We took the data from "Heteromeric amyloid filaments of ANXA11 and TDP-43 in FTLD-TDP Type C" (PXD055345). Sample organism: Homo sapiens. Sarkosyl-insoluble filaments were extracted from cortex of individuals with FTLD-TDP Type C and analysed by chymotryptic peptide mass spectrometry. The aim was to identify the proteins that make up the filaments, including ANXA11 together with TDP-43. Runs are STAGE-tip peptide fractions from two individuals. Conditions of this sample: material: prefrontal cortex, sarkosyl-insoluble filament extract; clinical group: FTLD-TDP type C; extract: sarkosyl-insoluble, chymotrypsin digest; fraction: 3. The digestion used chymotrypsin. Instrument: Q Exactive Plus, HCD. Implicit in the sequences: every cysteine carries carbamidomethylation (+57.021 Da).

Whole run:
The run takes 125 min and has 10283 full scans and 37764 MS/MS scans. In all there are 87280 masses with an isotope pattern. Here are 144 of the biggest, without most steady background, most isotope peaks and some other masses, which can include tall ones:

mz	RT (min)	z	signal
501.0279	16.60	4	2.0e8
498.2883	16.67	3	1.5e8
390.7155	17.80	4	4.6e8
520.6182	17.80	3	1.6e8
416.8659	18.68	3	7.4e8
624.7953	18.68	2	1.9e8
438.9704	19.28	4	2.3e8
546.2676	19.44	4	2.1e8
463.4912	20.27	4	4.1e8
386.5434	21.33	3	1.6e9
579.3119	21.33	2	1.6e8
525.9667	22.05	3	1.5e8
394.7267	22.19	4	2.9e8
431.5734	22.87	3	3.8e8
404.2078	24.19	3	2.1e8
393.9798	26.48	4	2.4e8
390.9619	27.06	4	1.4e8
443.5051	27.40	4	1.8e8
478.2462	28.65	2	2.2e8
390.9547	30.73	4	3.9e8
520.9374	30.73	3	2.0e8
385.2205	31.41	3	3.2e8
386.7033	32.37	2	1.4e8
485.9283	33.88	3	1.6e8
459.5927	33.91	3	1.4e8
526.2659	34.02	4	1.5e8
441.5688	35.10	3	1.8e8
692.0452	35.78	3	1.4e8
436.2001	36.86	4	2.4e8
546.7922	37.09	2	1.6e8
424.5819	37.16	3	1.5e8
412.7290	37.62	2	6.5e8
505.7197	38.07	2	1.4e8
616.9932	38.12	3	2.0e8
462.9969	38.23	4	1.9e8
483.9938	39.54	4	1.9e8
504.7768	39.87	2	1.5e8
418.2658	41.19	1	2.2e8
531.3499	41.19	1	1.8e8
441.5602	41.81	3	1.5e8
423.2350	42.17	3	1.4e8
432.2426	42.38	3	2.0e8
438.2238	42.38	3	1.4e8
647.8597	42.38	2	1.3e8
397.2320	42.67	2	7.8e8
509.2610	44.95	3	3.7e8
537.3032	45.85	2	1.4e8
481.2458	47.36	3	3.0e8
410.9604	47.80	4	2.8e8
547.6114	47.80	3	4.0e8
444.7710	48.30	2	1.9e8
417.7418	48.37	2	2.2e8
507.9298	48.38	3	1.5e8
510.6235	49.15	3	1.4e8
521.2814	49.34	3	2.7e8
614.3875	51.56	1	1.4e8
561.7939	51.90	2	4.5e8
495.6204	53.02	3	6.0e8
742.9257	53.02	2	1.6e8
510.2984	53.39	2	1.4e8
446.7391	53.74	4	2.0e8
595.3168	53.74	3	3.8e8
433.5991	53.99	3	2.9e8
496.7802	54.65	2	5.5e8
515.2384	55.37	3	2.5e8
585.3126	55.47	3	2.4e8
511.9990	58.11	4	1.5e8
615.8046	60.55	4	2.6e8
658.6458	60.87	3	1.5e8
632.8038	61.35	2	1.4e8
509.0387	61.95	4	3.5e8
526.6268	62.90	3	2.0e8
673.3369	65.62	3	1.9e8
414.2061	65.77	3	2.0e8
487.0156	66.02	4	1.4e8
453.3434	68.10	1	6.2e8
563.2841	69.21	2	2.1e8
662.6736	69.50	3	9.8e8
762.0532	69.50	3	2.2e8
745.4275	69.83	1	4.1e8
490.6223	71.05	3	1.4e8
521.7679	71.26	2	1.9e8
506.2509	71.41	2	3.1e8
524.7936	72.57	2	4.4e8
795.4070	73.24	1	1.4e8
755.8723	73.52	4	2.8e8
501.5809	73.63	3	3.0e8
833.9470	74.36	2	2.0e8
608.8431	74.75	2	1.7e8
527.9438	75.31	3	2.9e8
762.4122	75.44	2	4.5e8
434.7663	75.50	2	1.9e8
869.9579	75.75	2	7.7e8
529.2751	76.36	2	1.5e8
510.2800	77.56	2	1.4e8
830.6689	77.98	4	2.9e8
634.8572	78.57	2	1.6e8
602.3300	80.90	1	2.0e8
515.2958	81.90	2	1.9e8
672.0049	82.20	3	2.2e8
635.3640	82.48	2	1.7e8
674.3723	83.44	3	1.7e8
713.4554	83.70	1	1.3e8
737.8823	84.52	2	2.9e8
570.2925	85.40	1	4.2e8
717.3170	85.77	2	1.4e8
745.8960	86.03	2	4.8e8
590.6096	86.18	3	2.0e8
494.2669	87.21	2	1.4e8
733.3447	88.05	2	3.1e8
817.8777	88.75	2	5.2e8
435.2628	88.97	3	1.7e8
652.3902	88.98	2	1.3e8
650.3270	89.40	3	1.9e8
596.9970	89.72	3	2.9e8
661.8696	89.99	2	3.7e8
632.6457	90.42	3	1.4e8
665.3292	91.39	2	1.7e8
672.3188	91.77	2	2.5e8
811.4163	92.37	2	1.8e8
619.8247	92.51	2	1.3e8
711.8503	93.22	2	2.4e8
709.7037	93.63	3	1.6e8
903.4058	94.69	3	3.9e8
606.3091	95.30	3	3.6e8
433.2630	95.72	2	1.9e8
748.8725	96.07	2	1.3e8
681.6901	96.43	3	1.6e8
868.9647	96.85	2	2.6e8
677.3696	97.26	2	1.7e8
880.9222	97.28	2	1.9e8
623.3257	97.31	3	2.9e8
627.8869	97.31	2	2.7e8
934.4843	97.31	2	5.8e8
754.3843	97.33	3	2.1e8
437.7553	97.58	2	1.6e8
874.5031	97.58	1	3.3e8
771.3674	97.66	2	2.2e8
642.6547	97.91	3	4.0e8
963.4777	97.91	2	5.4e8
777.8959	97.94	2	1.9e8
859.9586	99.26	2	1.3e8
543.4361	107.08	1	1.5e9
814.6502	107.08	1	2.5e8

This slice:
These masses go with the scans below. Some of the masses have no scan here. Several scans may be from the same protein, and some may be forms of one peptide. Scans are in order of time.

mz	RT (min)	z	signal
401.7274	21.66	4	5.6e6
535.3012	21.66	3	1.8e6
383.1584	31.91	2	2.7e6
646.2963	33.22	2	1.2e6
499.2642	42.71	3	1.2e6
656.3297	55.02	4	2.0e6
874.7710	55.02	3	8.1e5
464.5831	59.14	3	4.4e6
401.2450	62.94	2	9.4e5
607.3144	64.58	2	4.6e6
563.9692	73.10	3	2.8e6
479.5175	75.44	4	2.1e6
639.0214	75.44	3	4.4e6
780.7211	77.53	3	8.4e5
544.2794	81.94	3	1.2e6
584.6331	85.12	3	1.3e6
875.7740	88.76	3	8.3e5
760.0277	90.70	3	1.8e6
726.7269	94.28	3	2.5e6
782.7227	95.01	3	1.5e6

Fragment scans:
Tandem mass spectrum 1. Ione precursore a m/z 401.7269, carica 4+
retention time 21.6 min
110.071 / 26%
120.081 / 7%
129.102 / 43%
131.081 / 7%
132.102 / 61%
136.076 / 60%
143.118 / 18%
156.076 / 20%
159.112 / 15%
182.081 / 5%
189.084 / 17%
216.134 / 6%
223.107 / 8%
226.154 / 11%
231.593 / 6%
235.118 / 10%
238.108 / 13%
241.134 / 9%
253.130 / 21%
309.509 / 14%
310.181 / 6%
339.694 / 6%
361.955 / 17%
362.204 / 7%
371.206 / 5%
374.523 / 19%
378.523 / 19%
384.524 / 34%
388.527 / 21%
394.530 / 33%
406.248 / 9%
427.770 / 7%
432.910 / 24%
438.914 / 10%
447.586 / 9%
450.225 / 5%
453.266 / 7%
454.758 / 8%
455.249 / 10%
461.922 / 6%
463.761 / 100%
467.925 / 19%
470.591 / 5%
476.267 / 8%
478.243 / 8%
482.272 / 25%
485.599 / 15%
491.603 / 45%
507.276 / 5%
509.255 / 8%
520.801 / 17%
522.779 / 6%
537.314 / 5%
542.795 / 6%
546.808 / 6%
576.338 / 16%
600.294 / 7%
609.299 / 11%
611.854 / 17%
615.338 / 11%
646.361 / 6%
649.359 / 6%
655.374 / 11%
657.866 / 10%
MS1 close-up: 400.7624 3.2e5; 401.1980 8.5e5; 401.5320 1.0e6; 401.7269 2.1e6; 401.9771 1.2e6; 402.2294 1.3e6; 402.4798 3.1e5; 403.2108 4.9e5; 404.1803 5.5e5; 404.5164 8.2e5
Assignment: RQLREKDPKYSAL, probability 0.90
Source protein: Transmembrane protein 205 (TMEM205, Q6UW68)
Peaks accounted for: 132.102 (y1) | 136.076 (imm(Y)) | 309.509 (b7+++) | 339.694 (y6++) | 406.248 (b6++) | 438.914 (b10+++) | 454.758 (b7-H2O++) | 455.249 (b7-NH3++) | 463.761 (b7++) | 467.925 (b11+++) | 491.603 (b12+++) | 576.338 (b9++) | 649.359 (b10-NH3++) | 657.866 (b10++)

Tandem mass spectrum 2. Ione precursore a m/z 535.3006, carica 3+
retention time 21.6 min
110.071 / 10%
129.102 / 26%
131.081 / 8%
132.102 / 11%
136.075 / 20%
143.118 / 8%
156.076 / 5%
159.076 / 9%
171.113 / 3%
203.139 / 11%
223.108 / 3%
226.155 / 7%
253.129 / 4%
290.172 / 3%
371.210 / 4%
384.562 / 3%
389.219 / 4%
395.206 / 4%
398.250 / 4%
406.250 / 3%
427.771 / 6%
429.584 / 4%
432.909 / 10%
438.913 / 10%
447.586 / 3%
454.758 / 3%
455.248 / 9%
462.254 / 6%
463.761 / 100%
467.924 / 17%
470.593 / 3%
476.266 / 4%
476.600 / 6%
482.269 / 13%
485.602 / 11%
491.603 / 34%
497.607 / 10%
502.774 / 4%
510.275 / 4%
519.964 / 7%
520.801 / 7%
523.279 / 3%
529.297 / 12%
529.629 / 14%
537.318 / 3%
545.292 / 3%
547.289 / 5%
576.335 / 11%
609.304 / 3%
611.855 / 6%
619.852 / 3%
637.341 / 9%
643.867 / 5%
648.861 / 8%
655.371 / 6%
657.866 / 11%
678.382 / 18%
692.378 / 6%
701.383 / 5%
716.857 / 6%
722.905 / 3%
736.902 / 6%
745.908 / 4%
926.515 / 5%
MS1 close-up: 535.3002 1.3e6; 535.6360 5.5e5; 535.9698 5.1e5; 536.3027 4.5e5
Same neutral mass as scan 1, at another charge and at about the same time. The peaks in common include scan 1's b6++, b7++, b9++, b10++ and y1.
Assignment: RQLREKDPKYSAL, probability 0.99
Source protein: Transmembrane protein 205 (TMEM205, Q6UW68)
Peaks accounted for: 131.081 (int. SA-CO) | 132.102 (y1) | 136.075 (imm(Y)) | 159.076 (int. SA) | 203.139 (y2) | 226.155 (int. PK) | 290.172 (y3) | 389.219 (int. PKY) | 398.250 (b3) | 406.250 (b6++) | 454.758 (b7-H2O++) | 455.248 (b7-NH3++) | 463.761 (b7++) | 529.297 (p-H2O+++) | 529.629 (p-NH3+++) | 547.289 (int. PKYSA) | 576.335 (b9++) | 648.861 (b10-H2O++) | 657.866 (b10++) | 678.382 (y6) | 692.378 (b11-H2O++) | 701.383 (b11++) | 736.902 (b12++) | 926.515 (b7)

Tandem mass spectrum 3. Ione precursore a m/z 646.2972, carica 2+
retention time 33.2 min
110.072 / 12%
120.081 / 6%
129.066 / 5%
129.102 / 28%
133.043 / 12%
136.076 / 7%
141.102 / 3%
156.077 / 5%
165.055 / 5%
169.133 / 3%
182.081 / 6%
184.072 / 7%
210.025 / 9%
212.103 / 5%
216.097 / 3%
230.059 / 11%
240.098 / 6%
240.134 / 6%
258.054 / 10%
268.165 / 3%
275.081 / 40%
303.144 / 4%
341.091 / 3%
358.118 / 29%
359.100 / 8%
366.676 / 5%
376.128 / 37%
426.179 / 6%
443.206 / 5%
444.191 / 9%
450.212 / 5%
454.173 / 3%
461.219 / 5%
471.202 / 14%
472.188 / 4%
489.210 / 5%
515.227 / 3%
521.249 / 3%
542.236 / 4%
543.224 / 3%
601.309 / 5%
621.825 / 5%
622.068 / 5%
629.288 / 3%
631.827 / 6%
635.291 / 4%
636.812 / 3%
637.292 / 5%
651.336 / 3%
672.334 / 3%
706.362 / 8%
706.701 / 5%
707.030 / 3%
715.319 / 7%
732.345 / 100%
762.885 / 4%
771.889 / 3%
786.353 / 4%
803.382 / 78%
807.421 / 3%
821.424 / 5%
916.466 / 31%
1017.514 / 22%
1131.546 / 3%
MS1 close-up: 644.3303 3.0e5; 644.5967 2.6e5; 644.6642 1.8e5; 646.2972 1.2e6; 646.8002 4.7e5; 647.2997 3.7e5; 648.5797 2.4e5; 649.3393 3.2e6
Assignment: no reliable match

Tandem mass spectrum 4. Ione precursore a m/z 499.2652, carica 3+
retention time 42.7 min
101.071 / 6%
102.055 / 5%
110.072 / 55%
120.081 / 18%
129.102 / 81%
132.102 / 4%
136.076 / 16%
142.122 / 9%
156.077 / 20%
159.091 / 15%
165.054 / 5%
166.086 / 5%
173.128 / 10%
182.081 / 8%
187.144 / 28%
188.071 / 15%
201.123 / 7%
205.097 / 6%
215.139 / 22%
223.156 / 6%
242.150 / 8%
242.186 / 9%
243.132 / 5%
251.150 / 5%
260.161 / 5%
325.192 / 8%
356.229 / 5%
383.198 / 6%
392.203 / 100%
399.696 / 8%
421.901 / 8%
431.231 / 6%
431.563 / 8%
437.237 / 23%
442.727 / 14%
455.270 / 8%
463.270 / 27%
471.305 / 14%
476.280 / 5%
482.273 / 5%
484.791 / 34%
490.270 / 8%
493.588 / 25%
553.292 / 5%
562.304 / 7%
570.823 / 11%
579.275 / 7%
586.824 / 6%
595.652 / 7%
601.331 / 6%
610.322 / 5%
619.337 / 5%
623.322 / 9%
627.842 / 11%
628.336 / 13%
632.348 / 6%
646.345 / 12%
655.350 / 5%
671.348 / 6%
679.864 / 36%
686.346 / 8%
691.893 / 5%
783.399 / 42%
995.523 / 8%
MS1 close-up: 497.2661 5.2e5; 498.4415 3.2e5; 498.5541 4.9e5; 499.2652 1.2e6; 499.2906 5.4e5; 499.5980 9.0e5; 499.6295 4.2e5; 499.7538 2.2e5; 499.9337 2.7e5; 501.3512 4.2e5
Assignment: HLRLEQERTQW, probability 0.90
Source protein: Rab GTPase-binding effector protein 1 (RABEP1, Q15276)
Peaks accounted for: 101.071 (imm(Q)) | 102.055 (imm(E)) | 110.072 (imm(H)) | 159.091 (imm(W)) | 205.097 (y1) | 223.156 (a2) | 251.150 (b2) | 325.192 (b5++) | 493.588 (p-NH3+++) | 623.322 (y9++) | 632.348 (b5-NH3) | 646.345 (b10++) | 671.348 (y10-NH3++) | 679.864 (y10++)

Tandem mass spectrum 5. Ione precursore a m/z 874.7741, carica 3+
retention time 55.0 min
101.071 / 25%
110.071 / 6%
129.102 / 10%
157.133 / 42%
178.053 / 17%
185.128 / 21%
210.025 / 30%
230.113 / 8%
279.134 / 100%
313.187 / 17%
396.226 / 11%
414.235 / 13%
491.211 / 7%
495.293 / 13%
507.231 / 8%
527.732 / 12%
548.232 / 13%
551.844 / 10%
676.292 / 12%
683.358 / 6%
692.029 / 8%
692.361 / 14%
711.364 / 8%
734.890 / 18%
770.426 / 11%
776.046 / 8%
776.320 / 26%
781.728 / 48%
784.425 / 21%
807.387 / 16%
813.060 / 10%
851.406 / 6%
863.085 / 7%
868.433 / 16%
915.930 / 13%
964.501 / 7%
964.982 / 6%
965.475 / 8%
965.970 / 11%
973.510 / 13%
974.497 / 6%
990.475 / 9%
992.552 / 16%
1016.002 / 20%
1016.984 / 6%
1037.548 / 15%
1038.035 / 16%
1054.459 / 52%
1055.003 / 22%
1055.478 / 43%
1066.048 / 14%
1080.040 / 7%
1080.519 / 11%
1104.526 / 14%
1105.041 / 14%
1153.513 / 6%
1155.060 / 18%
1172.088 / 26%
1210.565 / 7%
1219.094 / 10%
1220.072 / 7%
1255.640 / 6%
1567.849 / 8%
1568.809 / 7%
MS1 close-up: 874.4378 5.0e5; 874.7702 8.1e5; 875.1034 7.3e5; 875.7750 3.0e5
Assignment: ALQTVEKERGLGGEVPGSHQGPDPY at M+1, probability 0.99
Source protein: Transmembrane protein 205 (TMEM205, Q6UW68)
Peaks accounted for: 101.071 (imm(Q)) | 110.071 (imm(H)) | 157.133 (a2) | 185.128 (b2) | 230.113 (int. QT) | 279.134 (y2) | 313.187 (b3) | 396.226 (b4-H2O) | 414.235 (b4) | 491.211 (y4) | 495.293 (b5-H2O) | 507.231 (int. PGSHQ) | 527.732 (y10++) | 548.232 (y5) | 676.292 (y6) | 734.890 (b14++) | 784.425 (b15++) | 813.060 (y23+++) | 868.433 (p-H2O+++) | 964.501 (b19-H2O++) | 973.510 (b19++) | 990.475 (y19++) | 1054.459 (y10) | 1055.003 (y20++) | 1066.048 (b21++) | 1155.060 (y22++) | 1172.088 (b23++) | 1219.094 (y23++) | 1567.849 (b15)

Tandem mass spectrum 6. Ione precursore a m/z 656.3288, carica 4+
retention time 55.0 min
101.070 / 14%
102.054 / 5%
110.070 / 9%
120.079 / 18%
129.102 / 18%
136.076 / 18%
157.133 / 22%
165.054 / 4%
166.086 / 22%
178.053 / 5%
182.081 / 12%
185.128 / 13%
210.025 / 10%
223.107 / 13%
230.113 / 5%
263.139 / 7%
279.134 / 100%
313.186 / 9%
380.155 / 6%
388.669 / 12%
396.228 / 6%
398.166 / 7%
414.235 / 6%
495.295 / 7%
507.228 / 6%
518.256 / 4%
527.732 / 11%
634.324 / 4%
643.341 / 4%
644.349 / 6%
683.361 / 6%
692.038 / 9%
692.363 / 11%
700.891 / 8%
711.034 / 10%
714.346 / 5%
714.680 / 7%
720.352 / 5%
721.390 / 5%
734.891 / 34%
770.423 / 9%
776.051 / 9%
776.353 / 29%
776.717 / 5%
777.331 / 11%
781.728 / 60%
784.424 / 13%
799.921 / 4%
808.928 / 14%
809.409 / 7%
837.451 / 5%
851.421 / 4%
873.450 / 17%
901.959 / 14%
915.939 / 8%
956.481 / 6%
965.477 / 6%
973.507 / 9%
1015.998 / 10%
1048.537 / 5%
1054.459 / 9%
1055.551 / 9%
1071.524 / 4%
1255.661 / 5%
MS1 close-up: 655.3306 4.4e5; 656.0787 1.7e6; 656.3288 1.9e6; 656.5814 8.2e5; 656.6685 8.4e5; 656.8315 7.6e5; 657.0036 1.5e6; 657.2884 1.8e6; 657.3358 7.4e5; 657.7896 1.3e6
Assignment: ALQTVEKERGLGGEVPGSHQGPDPY at M+1, probability 0.90
Source protein: Transmembrane protein 205 (TMEM205, Q6UW68)
Peaks accounted for: 101.070 (imm(Q)) | 102.054 (imm(E)) | 110.070 (imm(H)) | 136.076 (imm(Y)) | 157.133 (a2) | 182.081 (y1) | 185.128 (b2) | 230.113 (int. QT) | 279.134 (y2) | 313.186 (b3) | 396.228 (b4-H2O) | 398.166 (int. QGPD) | 414.235 (b4) | 495.295 (b5-H2O) | 507.228 (int. PGSHQ) | 527.732 (y10++) | 711.034 (b21+++) | 734.891 (b14++) | 781.728 (b23+++) | 784.424 (b15++) | 973.507 (b19++) | 1054.459 (y10)

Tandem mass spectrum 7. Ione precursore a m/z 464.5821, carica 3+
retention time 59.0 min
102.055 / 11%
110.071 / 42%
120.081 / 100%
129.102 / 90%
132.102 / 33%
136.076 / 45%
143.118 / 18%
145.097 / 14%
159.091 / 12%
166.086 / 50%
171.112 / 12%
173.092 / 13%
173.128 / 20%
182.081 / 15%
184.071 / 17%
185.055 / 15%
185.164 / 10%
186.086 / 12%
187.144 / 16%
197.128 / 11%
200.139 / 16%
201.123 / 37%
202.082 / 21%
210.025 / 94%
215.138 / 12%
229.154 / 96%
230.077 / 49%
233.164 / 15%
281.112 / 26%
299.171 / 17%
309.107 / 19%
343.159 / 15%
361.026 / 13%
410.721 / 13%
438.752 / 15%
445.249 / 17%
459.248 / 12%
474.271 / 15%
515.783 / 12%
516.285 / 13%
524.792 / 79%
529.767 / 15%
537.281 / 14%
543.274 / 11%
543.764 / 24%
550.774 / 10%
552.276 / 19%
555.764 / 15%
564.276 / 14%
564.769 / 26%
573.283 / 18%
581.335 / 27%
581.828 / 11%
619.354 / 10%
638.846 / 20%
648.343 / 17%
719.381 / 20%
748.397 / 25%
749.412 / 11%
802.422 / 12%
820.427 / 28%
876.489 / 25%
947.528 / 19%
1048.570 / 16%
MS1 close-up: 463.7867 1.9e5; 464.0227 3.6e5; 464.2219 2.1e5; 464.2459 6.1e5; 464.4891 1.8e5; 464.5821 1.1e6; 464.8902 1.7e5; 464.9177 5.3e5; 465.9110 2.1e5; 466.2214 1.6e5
Assignment: NDITAKERFSPL at M+1, probability 0.99
Source protein: ATP synthase peripheral stalk subunit OSCP, mitochondrial (ATP5PO, P48047)
Peaks accounted for: 102.055 (imm(E)) | 120.081 (imm(F)) | 132.102 (y1) | 145.097 (int. TA-CO) | 173.092 (int. TA) | 187.144 (int. IT-CO) | 197.128 (int. IT-H2O) | 200.139 (int. AK) | 202.082 (a2) | 215.138 (int. IT) | 229.154 (y2) | 230.077 (b2) | 343.159 (b3) | 438.752 (y7++) | 445.249 (y4-H2O) | 474.271 (y8++) | 515.783 (y9-H2O++) | 516.285 (y9-NH3++) | 524.792 (y9++) | 529.767 (b9-NH3++) | 573.283 (b10-NH3++) | 581.335 (y10++) | 619.354 (y5) | 638.846 (y11++) | 748.397 (y6) | 876.489 (y7) | 947.528 (y8) | 1048.570 (y9)

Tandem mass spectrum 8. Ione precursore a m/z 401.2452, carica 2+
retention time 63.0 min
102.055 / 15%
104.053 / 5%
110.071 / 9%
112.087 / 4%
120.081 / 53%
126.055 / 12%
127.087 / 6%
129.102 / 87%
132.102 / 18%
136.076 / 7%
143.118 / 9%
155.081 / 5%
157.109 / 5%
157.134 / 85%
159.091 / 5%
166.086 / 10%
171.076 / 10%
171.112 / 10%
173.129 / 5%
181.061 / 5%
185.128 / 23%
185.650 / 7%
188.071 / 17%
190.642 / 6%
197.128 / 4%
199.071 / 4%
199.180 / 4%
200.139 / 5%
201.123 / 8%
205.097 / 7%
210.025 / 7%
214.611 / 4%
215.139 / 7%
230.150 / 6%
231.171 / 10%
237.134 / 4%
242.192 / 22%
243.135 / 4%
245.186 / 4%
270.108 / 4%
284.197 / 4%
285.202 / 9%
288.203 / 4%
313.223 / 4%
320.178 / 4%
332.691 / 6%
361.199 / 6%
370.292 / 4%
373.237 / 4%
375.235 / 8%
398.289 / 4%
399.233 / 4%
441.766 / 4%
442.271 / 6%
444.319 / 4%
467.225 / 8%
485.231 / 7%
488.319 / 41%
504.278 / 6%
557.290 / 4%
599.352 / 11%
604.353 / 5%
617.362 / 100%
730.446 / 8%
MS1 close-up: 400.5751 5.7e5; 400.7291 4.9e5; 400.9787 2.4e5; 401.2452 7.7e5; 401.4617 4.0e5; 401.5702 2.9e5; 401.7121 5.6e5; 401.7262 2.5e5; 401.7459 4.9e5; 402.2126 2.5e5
Assignment: ALEIRSL, probability 0.95
Source protein: Transmembrane protein 205 (TMEM205, Q6UW68)
Peaks accounted for: 102.055 (imm(E)) | 112.087 (imm(R-NH3)) | 132.102 (y1) | 157.134 (a2) | 185.128 (b2) | 201.123 (y2-H2O) | 375.235 (y3) | 399.233 (int. EIR) | 488.319 (y4) | 599.352 (y5-H2O) | 617.362 (y5) | 730.446 (y6)

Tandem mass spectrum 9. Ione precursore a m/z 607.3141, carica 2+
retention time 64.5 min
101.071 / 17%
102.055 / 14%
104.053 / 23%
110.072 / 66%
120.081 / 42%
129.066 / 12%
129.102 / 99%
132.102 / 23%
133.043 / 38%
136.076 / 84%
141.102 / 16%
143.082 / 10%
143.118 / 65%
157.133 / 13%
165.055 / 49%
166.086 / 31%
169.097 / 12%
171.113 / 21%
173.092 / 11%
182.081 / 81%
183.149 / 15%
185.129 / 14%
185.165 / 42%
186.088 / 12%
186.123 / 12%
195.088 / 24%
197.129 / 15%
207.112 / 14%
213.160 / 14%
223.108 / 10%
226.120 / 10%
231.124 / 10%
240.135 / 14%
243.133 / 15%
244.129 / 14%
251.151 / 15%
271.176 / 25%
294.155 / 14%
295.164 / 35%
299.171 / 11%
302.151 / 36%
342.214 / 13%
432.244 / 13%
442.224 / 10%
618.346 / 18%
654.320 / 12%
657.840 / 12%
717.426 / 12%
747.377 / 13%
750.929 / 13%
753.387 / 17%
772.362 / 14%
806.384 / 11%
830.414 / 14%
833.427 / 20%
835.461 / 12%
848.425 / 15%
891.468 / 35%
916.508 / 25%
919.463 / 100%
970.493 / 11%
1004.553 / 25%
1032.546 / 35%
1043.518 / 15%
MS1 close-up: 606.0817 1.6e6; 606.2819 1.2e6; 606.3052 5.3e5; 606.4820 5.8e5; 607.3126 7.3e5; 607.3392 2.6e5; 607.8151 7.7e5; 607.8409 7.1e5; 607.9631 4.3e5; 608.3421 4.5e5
Assignment: GIEGRYATALY, probability 0.95
Source protein: ATP synthase peripheral stalk subunit OSCP, mitochondrial (ATP5PO, P48047)
Peaks accounted for: 102.055 (imm(E)) | 136.076 (imm(Y)) | 143.118 (a2) | 171.113 (b2) | 182.081 (y1) | 226.120 (int. ATA-H2O) | 244.129 (int. ATA) | 295.164 (y2) | 747.377 (b7) | 830.414 (b8-H2O) | 848.425 (b8) | 891.468 (a9) | 919.463 (b9) | 1004.553 (a10) | 1032.546 (b10) | 1043.518 (y9)

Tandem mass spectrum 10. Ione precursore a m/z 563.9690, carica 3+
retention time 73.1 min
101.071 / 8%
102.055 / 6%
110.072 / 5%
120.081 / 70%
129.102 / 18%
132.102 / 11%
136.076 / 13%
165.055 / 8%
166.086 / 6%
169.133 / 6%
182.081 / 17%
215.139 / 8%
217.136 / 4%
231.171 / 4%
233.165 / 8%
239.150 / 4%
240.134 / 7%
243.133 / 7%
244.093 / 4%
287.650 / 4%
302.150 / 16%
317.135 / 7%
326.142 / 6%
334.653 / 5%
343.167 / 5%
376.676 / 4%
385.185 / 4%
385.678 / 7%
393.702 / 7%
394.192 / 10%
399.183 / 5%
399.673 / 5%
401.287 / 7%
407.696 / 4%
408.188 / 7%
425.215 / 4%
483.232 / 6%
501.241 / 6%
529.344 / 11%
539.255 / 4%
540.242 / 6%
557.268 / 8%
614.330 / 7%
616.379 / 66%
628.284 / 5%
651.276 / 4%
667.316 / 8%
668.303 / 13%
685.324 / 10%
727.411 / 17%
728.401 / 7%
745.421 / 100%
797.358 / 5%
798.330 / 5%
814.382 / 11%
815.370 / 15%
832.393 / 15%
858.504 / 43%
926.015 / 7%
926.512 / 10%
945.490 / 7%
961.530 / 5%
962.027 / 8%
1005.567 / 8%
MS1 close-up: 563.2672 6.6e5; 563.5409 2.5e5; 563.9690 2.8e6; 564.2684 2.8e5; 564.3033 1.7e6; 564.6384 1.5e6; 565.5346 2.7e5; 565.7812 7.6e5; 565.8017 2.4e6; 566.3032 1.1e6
Assignment: QKANDQFLESQRLL, probability 0.99
Source protein: Rab GTPase-binding effector protein 1 (RABEP1, Q15276)
Peaks accounted for: 101.071 (a1) | 102.055 (imm(E)) | 120.081 (b2-H2O++) | 132.102 (y1) | 215.139 (int. LE-CO) | 239.150 (b2-H2O) | 240.134 (b2-NH3) | 243.133 (int. LE) | 244.093 (int. DQ) | 334.653 (b6-NH3++) | 343.167 (b6++) | 401.287 (y3) | 407.696 (b7-H2O++) | 408.188 (b7-NH3++) | 425.215 (b4-NH3) | 501.241 (int. ESQR) | 529.344 (y4) | 539.255 (b5-H2O) | 540.242 (b5-NH3) | 557.268 (b5) | 616.379 (y5) | 667.316 (b6-H2O) | 668.303 (b6-NH3) | 685.324 (b6) | 727.411 (y6-H2O) | 728.401 (y6-NH3) | 745.421 (y6) | 814.382 (b7-H2O) | 815.370 (b7-NH3) | 832.393 (b7) | 858.504 (y7) | 1005.567 (y8)

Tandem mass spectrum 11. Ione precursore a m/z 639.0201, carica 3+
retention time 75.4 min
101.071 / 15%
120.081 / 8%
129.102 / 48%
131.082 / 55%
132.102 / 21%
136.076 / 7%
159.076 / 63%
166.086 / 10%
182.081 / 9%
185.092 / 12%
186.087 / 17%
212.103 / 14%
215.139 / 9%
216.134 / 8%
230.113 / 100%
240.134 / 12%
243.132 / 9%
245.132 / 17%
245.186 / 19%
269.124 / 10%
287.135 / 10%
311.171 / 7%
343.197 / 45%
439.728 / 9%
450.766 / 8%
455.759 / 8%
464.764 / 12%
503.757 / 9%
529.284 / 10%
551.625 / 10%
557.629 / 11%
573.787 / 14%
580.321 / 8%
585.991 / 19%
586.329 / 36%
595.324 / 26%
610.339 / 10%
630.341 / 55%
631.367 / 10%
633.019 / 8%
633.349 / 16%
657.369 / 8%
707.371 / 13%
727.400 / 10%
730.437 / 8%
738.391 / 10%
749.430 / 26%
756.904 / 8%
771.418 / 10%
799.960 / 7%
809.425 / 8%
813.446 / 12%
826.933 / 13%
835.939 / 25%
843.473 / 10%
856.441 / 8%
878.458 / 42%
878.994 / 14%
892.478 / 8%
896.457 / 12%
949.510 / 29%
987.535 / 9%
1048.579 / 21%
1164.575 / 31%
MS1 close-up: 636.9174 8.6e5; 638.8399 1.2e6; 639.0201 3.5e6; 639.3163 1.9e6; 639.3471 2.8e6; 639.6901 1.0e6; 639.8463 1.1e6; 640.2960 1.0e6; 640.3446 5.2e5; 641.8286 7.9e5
Assignment: SAASKQNKLEQVEKELL, probability 0.99
Source protein: ATP synthase peripheral stalk subunit OSCP, mitochondrial (ATP5PO, P48047)
Peaks accounted for: 101.071 (imm(Q)) | 131.082 (a2) | 132.102 (y1) | 159.076 (b2) | 212.103 (b3-H2O) | 215.139 (int. LE-CO) | 216.134 (int. SK) | 230.113 (b3) | 243.132 (int. LE) | 245.186 (y2) | 455.759 (b9-H2O++) | 464.764 (b9++) | 529.284 (b10++) | 586.329 (y15+++) | 631.367 (y5) | 633.019 (p-H2O+++) | 633.349 (p-NH3+++) | 707.371 (b13++) | 727.400 (y12-NH3++) | 730.437 (y6) | 771.418 (b14++) | 799.960 (y13++) | 826.933 (b15-H2O++) | 835.939 (b15++) | 843.473 (y14++) | 878.994 (y15++) | 892.478 (b16++) | 987.535 (y8)

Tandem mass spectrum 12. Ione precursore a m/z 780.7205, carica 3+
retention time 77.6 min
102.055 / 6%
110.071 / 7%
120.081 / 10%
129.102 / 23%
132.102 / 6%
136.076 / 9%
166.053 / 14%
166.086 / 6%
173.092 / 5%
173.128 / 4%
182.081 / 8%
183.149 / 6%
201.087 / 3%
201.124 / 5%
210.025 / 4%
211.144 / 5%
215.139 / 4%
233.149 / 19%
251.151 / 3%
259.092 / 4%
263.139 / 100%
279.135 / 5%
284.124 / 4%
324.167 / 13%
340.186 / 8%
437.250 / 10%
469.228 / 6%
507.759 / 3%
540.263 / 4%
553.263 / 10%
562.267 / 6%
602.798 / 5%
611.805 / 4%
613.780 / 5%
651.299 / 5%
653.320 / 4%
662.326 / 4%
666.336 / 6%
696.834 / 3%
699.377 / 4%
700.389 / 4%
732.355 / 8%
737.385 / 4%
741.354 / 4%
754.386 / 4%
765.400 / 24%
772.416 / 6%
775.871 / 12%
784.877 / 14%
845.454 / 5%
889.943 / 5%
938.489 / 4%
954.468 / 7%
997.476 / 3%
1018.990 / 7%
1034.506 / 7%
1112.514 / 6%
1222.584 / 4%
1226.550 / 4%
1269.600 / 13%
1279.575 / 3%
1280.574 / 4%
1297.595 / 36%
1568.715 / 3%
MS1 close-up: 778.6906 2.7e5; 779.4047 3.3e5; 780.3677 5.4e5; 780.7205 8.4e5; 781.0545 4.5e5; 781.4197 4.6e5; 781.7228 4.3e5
Assignment: SVHRGEVPCTVTSASPLEEATL, probability 0.99
Source protein: ATP synthase peripheral stalk subunit OSCP, mitochondrial (ATP5PO, P48047)
Peaks accounted for: 102.055 (imm(E)) | 110.071 (imm(H)) | 132.102 (y1) | 215.139 (y2-H2O) | 233.149 (y2) | 324.167 (b3) | 340.186 (int. PLE) | 469.228 (int. PLEE) | 540.263 (int. PLEEA) | 553.263 (b10-H2O++) | 562.267 (y5) | 602.798 (b11-H2O++) | 611.805 (b11++) | 653.320 (b12-H2O++) | 662.326 (b12++) | 666.336 (b6) | 696.834 (b13-H2O++) | 732.355 (b14-H2O++) | 741.354 (b14++) | 765.400 (b7) | 772.416 (y7) | 775.871 (b15-H2O++) | 784.877 (b15++) | 889.943 (b17++) | 954.468 (b18++) | 1018.990 (b19++) | 1222.584 (b11)

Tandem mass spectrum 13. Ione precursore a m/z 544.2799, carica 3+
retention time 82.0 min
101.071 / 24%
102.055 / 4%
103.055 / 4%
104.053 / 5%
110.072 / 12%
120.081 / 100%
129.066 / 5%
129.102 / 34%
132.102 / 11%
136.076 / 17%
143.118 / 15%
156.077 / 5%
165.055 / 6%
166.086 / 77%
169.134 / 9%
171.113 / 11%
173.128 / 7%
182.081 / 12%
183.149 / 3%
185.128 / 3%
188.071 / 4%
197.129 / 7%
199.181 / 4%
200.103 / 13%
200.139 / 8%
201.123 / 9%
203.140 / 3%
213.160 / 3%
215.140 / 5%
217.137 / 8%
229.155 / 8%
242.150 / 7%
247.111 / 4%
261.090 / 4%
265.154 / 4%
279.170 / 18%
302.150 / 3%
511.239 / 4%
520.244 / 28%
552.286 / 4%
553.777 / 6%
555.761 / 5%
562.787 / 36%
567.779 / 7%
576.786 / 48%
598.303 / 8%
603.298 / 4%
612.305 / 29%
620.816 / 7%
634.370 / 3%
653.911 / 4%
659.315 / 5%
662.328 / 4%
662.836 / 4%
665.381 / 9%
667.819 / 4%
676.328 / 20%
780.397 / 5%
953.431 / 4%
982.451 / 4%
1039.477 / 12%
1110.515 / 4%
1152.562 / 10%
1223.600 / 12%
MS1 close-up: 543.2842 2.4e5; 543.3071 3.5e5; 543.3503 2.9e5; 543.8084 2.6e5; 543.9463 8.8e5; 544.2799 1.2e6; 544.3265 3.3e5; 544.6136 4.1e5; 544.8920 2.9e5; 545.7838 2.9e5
Assignment: AKSQHLDSDGLAQIF at M+1, probability 0.99
Source protein: Vacuolar protein sorting-associated protein 11 homolog (VPS11, Q9H270)
Peaks accounted for: 101.071 (imm(Q)) | 110.072 (imm(H)) | 120.081 (imm(F)) | 143.118 (int. GL-CO) | 166.086 (y1) | 171.113 (int. GL) | 185.128 (int. LA) | 200.103 (int. AQ) | 200.139 (b2) | 242.150 (int. QI) | 279.170 (y2) | 511.239 (b10-H2O++) | 520.244 (b10++) | 552.286 (b5) | 567.779 (b11-H2O++) | 576.786 (b11++) | 603.298 (b12-H2O++) | 612.305 (b12++) | 667.819 (b13-NH3++) | 676.328 (b13++) | 780.397 (b7) | 982.451 (b9) | 1039.477 (b10) | 1152.562 (b11) | 1223.600 (b12)

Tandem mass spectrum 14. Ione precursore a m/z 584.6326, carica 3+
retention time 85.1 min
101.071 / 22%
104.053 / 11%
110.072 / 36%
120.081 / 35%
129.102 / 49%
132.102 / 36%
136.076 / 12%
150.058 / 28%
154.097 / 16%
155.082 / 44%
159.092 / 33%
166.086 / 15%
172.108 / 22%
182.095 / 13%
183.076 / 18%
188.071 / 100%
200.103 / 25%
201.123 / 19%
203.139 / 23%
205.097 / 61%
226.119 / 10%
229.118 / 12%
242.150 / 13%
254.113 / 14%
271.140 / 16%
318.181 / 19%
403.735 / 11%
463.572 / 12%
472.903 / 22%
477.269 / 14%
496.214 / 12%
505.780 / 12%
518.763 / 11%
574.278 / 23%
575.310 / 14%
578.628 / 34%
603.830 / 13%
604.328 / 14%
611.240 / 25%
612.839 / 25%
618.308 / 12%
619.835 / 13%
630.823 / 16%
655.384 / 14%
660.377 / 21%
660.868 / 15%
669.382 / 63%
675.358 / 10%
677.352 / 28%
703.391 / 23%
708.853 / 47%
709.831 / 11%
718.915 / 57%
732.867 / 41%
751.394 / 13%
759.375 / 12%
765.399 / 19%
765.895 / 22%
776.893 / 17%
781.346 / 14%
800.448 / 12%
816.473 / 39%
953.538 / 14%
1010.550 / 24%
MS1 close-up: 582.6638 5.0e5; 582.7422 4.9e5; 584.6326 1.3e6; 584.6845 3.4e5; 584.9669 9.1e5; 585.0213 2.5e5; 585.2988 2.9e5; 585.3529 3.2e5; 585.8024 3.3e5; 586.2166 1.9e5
Assignment: QAAQDDLGHLRTQLW, probability 0.99
Source protein: Rab GTPase-binding effector protein 1 (RABEP1, Q15276)
Peaks accounted for: 101.071 (a1) | 110.072 (imm(H)) | 159.092 (imm(W)) | 172.108 (a2) | 182.095 (b2-H2O) | 183.076 (b2-NH3) | 200.103 (b2) | 201.123 (int. DL-CO) | 205.097 (y1) | 229.118 (int. DL) | 242.150 (int. QL) | 254.113 (b3-NH3) | 271.140 (b3) | 318.181 (y2) | 477.269 (y7++) | 496.214 (b5-H2O) | 505.780 (y8++) | 578.628 (p-H2O+++) | 611.240 (b6-H2O) | 619.835 (y10++) | 677.352 (y11++) | 703.391 (y5) | 708.853 (b13-H2O++) | 732.867 (y12-NH3++) | 765.399 (b14-H2O++) | 765.895 (b14-H2O++ M+1) | 776.893 (y13++) | 781.346 (b8-H2O) | 816.473 (y6) | 953.538 (y7) | 1010.550 (y8)

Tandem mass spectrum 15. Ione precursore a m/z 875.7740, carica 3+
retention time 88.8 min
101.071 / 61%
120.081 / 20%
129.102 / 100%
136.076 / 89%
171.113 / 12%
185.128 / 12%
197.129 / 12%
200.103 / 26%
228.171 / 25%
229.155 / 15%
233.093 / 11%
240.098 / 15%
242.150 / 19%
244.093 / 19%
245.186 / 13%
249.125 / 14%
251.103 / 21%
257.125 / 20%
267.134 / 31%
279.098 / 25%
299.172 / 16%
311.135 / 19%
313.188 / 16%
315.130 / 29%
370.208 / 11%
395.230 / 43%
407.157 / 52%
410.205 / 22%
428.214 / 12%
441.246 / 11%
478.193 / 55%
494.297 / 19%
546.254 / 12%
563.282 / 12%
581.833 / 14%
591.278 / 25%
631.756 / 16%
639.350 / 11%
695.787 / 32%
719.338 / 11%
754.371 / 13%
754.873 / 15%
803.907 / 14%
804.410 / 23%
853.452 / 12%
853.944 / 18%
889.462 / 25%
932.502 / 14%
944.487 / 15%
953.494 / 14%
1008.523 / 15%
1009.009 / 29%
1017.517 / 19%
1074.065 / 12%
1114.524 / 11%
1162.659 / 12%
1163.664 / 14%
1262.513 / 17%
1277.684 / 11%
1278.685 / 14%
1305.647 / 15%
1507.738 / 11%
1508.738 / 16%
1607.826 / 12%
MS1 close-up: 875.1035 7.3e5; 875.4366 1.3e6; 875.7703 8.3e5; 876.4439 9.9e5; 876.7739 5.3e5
Assignment: YDQALQQAVVDDDANNAKAVVKTF at M+2, probability 0.98
Source protein: CD81 antigen (CD81, P60033)
Peaks accounted for: 101.071 (imm(Q)) | 120.081 (imm(F)) | 136.076 (imm(Y)) | 171.113 (int. AV) | 185.128 (int. AL) | 200.103 (int. QA) | 228.171 (int. VK) | 242.150 (int. LQ) | 244.093 (int. DQ) | 249.125 (y2-H2O) | 251.103 (a2) | 257.125 (int. QQ) | 267.134 (y2) | 279.098 (b2) | 299.172 (int. QAV) | 313.188 (int. QAL) | 315.130 (int. DQA) | 370.208 (int. LQQ) | 395.230 (y3) | 407.157 (b3) | 428.214 (int. DQAL) | 441.246 (int. QALQ) | 478.193 (b4) | 494.297 (y4) | 563.282 (a5) | 581.833 (y11++) | 591.278 (b5) | 639.350 (y12++) | 719.338 (b6) | 754.371 (y14++) | 754.873 (y14++ M+1) | 803.907 (y15++) | 804.410 (y15++ M+1) | 1162.659 (y11) | 1163.664 (y11 M+1) | 1277.684 (y12) | 1278.685 (y12 M+1) | 1507.738 (y14) | 1508.738 (y14 M+1)

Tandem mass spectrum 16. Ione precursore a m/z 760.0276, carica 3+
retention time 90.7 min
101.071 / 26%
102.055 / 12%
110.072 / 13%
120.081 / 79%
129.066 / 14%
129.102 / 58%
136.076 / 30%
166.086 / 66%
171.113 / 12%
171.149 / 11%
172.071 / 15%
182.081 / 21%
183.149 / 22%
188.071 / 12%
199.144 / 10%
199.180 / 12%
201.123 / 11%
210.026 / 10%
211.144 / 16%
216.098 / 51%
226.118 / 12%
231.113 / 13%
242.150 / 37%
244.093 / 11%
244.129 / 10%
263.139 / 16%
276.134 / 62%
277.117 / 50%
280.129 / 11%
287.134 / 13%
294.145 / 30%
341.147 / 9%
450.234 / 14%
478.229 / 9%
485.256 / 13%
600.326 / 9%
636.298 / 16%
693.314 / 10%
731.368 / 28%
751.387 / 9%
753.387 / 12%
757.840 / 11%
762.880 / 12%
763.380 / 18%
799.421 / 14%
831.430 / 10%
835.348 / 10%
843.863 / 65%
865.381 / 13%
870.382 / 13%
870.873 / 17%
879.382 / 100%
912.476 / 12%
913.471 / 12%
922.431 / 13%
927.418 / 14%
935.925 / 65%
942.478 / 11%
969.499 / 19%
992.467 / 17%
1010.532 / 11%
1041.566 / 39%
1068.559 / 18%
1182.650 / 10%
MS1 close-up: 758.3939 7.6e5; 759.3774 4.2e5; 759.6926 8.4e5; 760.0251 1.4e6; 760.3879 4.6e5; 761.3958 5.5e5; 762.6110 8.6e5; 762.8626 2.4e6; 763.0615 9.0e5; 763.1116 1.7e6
Assignment: RKSPMMPENAENEGDALLQF at M+1, probability 0.99
Source protein: FAS-associated factor 1 (FAF1, Q9UNN5)
Peaks accounted for: 101.071 (imm(Q)) | 102.055 (imm(E)) | 120.081 (imm(F)) | 166.086 (y1) | 216.098 (int. EN-CO) | 242.150 (int. LQ) | 244.093 (int. EN) | 276.134 (y2-H2O) | 277.117 (y2-NH3) | 294.145 (y2) | 341.147 (int. PEN) | 600.326 (b5) | 636.298 (b11++) | 693.314 (b12++) | 731.368 (b6) | 757.840 (b13++) | 835.348 (b15-NH3++) | 843.863 (b15++) | 870.382 (b16-H2O++) | 870.873 (b16-NH3++) | 879.382 (b16++) | 927.418 (b17-NH3++) | 935.925 (b17++) | 992.467 (b18++)

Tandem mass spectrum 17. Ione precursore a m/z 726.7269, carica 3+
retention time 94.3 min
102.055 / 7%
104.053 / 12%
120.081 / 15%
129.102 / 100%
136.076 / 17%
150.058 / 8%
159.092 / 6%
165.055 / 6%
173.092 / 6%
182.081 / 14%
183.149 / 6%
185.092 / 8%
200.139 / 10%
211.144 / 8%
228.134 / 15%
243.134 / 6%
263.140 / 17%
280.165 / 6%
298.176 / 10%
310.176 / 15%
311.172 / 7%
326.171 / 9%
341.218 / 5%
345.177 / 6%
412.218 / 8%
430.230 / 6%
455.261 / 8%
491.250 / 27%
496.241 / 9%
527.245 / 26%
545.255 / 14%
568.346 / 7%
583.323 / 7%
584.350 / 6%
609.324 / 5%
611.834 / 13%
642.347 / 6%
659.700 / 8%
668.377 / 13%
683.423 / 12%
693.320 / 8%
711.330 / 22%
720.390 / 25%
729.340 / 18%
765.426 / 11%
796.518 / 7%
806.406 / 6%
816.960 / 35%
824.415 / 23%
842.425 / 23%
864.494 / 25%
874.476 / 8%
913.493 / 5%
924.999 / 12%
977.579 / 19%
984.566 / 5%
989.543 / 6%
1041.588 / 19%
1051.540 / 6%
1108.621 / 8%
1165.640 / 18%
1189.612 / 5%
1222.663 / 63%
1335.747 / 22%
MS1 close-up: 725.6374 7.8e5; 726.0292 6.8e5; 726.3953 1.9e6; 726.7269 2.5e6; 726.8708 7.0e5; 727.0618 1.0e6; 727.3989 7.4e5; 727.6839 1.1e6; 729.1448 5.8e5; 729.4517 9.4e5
Assignment: EAKTDPSILGGMIVRIGEKY at M+1, probability 0.99
Source protein: ATP synthase peripheral stalk subunit OSCP, mitochondrial (ATP5PO, P48047)
Peaks accounted for: 102.055 (a1) | 104.053 (imm(M)) | 136.076 (imm(Y)) | 173.092 (a2) | 182.081 (y1) | 185.092 (int. PS) | 200.139 (int. AK) | 228.134 (int. LGG) | 280.165 (int. PSI-H2O) | 298.176 (int. PSI) | 310.176 (y2) | 311.172 (b3-H2O) | 341.218 (int. ILGG) | 345.177 (int. KTD) | 412.218 (b4-H2O) | 430.230 (b4) | 496.241 (y4) | 527.245 (b5-H2O) | 545.255 (b5) | 583.323 (y10++) | 609.324 (y5) | 611.834 (y11++) | 659.700 (y18+++) | 668.377 (y12++) | 711.330 (b7-H2O) | 720.390 (p-H2O+++) | 729.340 (b7) | 765.426 (y6) | 816.960 (y15++) | 824.415 (b8-H2O) | 842.425 (b8) | 864.494 (y7) | 874.476 (y16++) | 924.999 (y17++) | 977.579 (y8) | 989.543 (b19-H2O++) | 1051.540 (b11-H2O) | 1108.621 (y9) | 1165.640 (y10) | 1222.663 (y11) | 1335.747 (y12)

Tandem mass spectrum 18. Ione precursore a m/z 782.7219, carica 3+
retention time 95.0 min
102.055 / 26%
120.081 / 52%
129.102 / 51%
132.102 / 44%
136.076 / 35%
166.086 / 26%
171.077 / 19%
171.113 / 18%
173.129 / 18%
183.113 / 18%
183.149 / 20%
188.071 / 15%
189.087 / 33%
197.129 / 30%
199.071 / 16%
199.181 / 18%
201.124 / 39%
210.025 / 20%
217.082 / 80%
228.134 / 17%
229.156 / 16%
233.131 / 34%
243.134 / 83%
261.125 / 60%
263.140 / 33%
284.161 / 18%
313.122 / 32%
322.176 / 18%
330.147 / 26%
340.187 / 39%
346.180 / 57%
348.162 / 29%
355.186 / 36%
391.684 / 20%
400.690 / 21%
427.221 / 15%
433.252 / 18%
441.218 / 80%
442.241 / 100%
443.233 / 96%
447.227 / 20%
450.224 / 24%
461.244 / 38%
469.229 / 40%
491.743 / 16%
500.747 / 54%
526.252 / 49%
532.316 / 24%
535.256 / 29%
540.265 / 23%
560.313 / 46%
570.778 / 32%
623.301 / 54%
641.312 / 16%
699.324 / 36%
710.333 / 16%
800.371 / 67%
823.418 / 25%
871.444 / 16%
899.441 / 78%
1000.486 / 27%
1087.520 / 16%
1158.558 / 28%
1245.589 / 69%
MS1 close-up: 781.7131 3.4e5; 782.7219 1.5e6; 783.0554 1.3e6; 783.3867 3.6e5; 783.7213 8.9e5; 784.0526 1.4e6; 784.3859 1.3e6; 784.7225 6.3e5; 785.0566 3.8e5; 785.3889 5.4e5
Assignment: RGEVPCTVTSASPLEEATLSEL, probability 0.90
Source protein: ATP synthase peripheral stalk subunit OSCP, mitochondrial (ATP5PO, P48047)
Peaks accounted for: 102.055 (imm(E)) | 132.102 (y1) | 243.134 (y2-H2O) | 322.176 (int. PLE-H2O) | 340.187 (int. PLE) | 391.684 (b7-H2O++) | 400.690 (b7++) | 427.221 (int. SPLE) | 441.218 (b8-H2O++) | 442.241 (b4) | 450.224 (b8++) | 469.229 (int. PLEE) | 491.743 (b9-H2O++) | 500.747 (b9++) | 535.256 (b10-H2O++) | 540.265 (int. PLEEA) | 570.778 (b11-H2O++) | 623.301 (b12++) | 641.312 (int. PLEEAT) | 699.324 (b6) | 800.371 (b7) | 871.444 (a8) | 899.441 (b8) | 1000.486 (b9) | 1087.520 (b10) | 1158.558 (b11) | 1245.589 (b12)

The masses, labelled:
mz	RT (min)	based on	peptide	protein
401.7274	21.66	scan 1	RQLREKDPKYSAL	TMEM205
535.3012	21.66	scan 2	RQLREKDPKYSAL	TMEM205
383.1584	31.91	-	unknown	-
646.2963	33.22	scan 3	unknown	-
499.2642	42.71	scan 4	HLRLEQERTQW	RABEP1
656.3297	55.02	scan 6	ALQTVEKERGLGGEVPGSHQGPDPY at M+1	TMEM205
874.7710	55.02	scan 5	ALQTVEKERGLGGEVPGSHQGPDPY at M+1	TMEM205
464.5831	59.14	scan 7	NDITAKERFSPL at M+1	ATP5PO
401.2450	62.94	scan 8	ALEIRSL	TMEM205
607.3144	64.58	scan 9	GIEGRYATALY	ATP5PO
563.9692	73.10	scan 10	QKANDQFLESQRLL	RABEP1
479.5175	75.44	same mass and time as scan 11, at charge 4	SAASKQNKLEQVEKELL	ATP5PO
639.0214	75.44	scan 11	SAASKQNKLEQVEKELL	ATP5PO
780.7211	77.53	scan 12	SVHRGEVPCTVTSASPLEEATL	ATP5PO
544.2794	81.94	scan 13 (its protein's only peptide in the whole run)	AKSQHLDSDGLAQIF at M+1	VPS11 (rests on one peptide)
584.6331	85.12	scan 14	QAAQDDLGHLRTQLW	RABEP1
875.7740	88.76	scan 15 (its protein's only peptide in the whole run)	YDQALQQAVVDDDANNAKAVVKTF at M+2	CD81 (rests on one peptide)
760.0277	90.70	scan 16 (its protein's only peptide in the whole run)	RKSPMMPENAENEGDALLQF at M+1	FAF1 (rests on one peptide)
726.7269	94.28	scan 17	EAKTDPSILGGMIVRIGEKY at M+1	ATP5PO
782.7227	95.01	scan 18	RGEVPCTVTSASPLEEATLSEL	ATP5PO

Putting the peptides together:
- Scans 1, 2, 5, 6 and 8: 3 peptides of Transmembrane protein 205 (TMEM205, Q6UW68). These scans cover residues 116-153 and 183-189 of its 189 residues.
- Scans 4, 10 and 14: 3 peptides of Rab GTPase-binding effector protein 1 (RABEP1, Q15276). These scans cover residues 65-79, 133-143 and 281-294 of its 862 residues.
- Scans 7, 9, 11, 12, 17 and 18: 6 peptides of ATP synthase peripheral stalk subunit OSCP, mitochondrial (ATP5PO, P48047). These scans cover residues 36-63, 93-104, 133-157 and 174-193 of its 213 residues.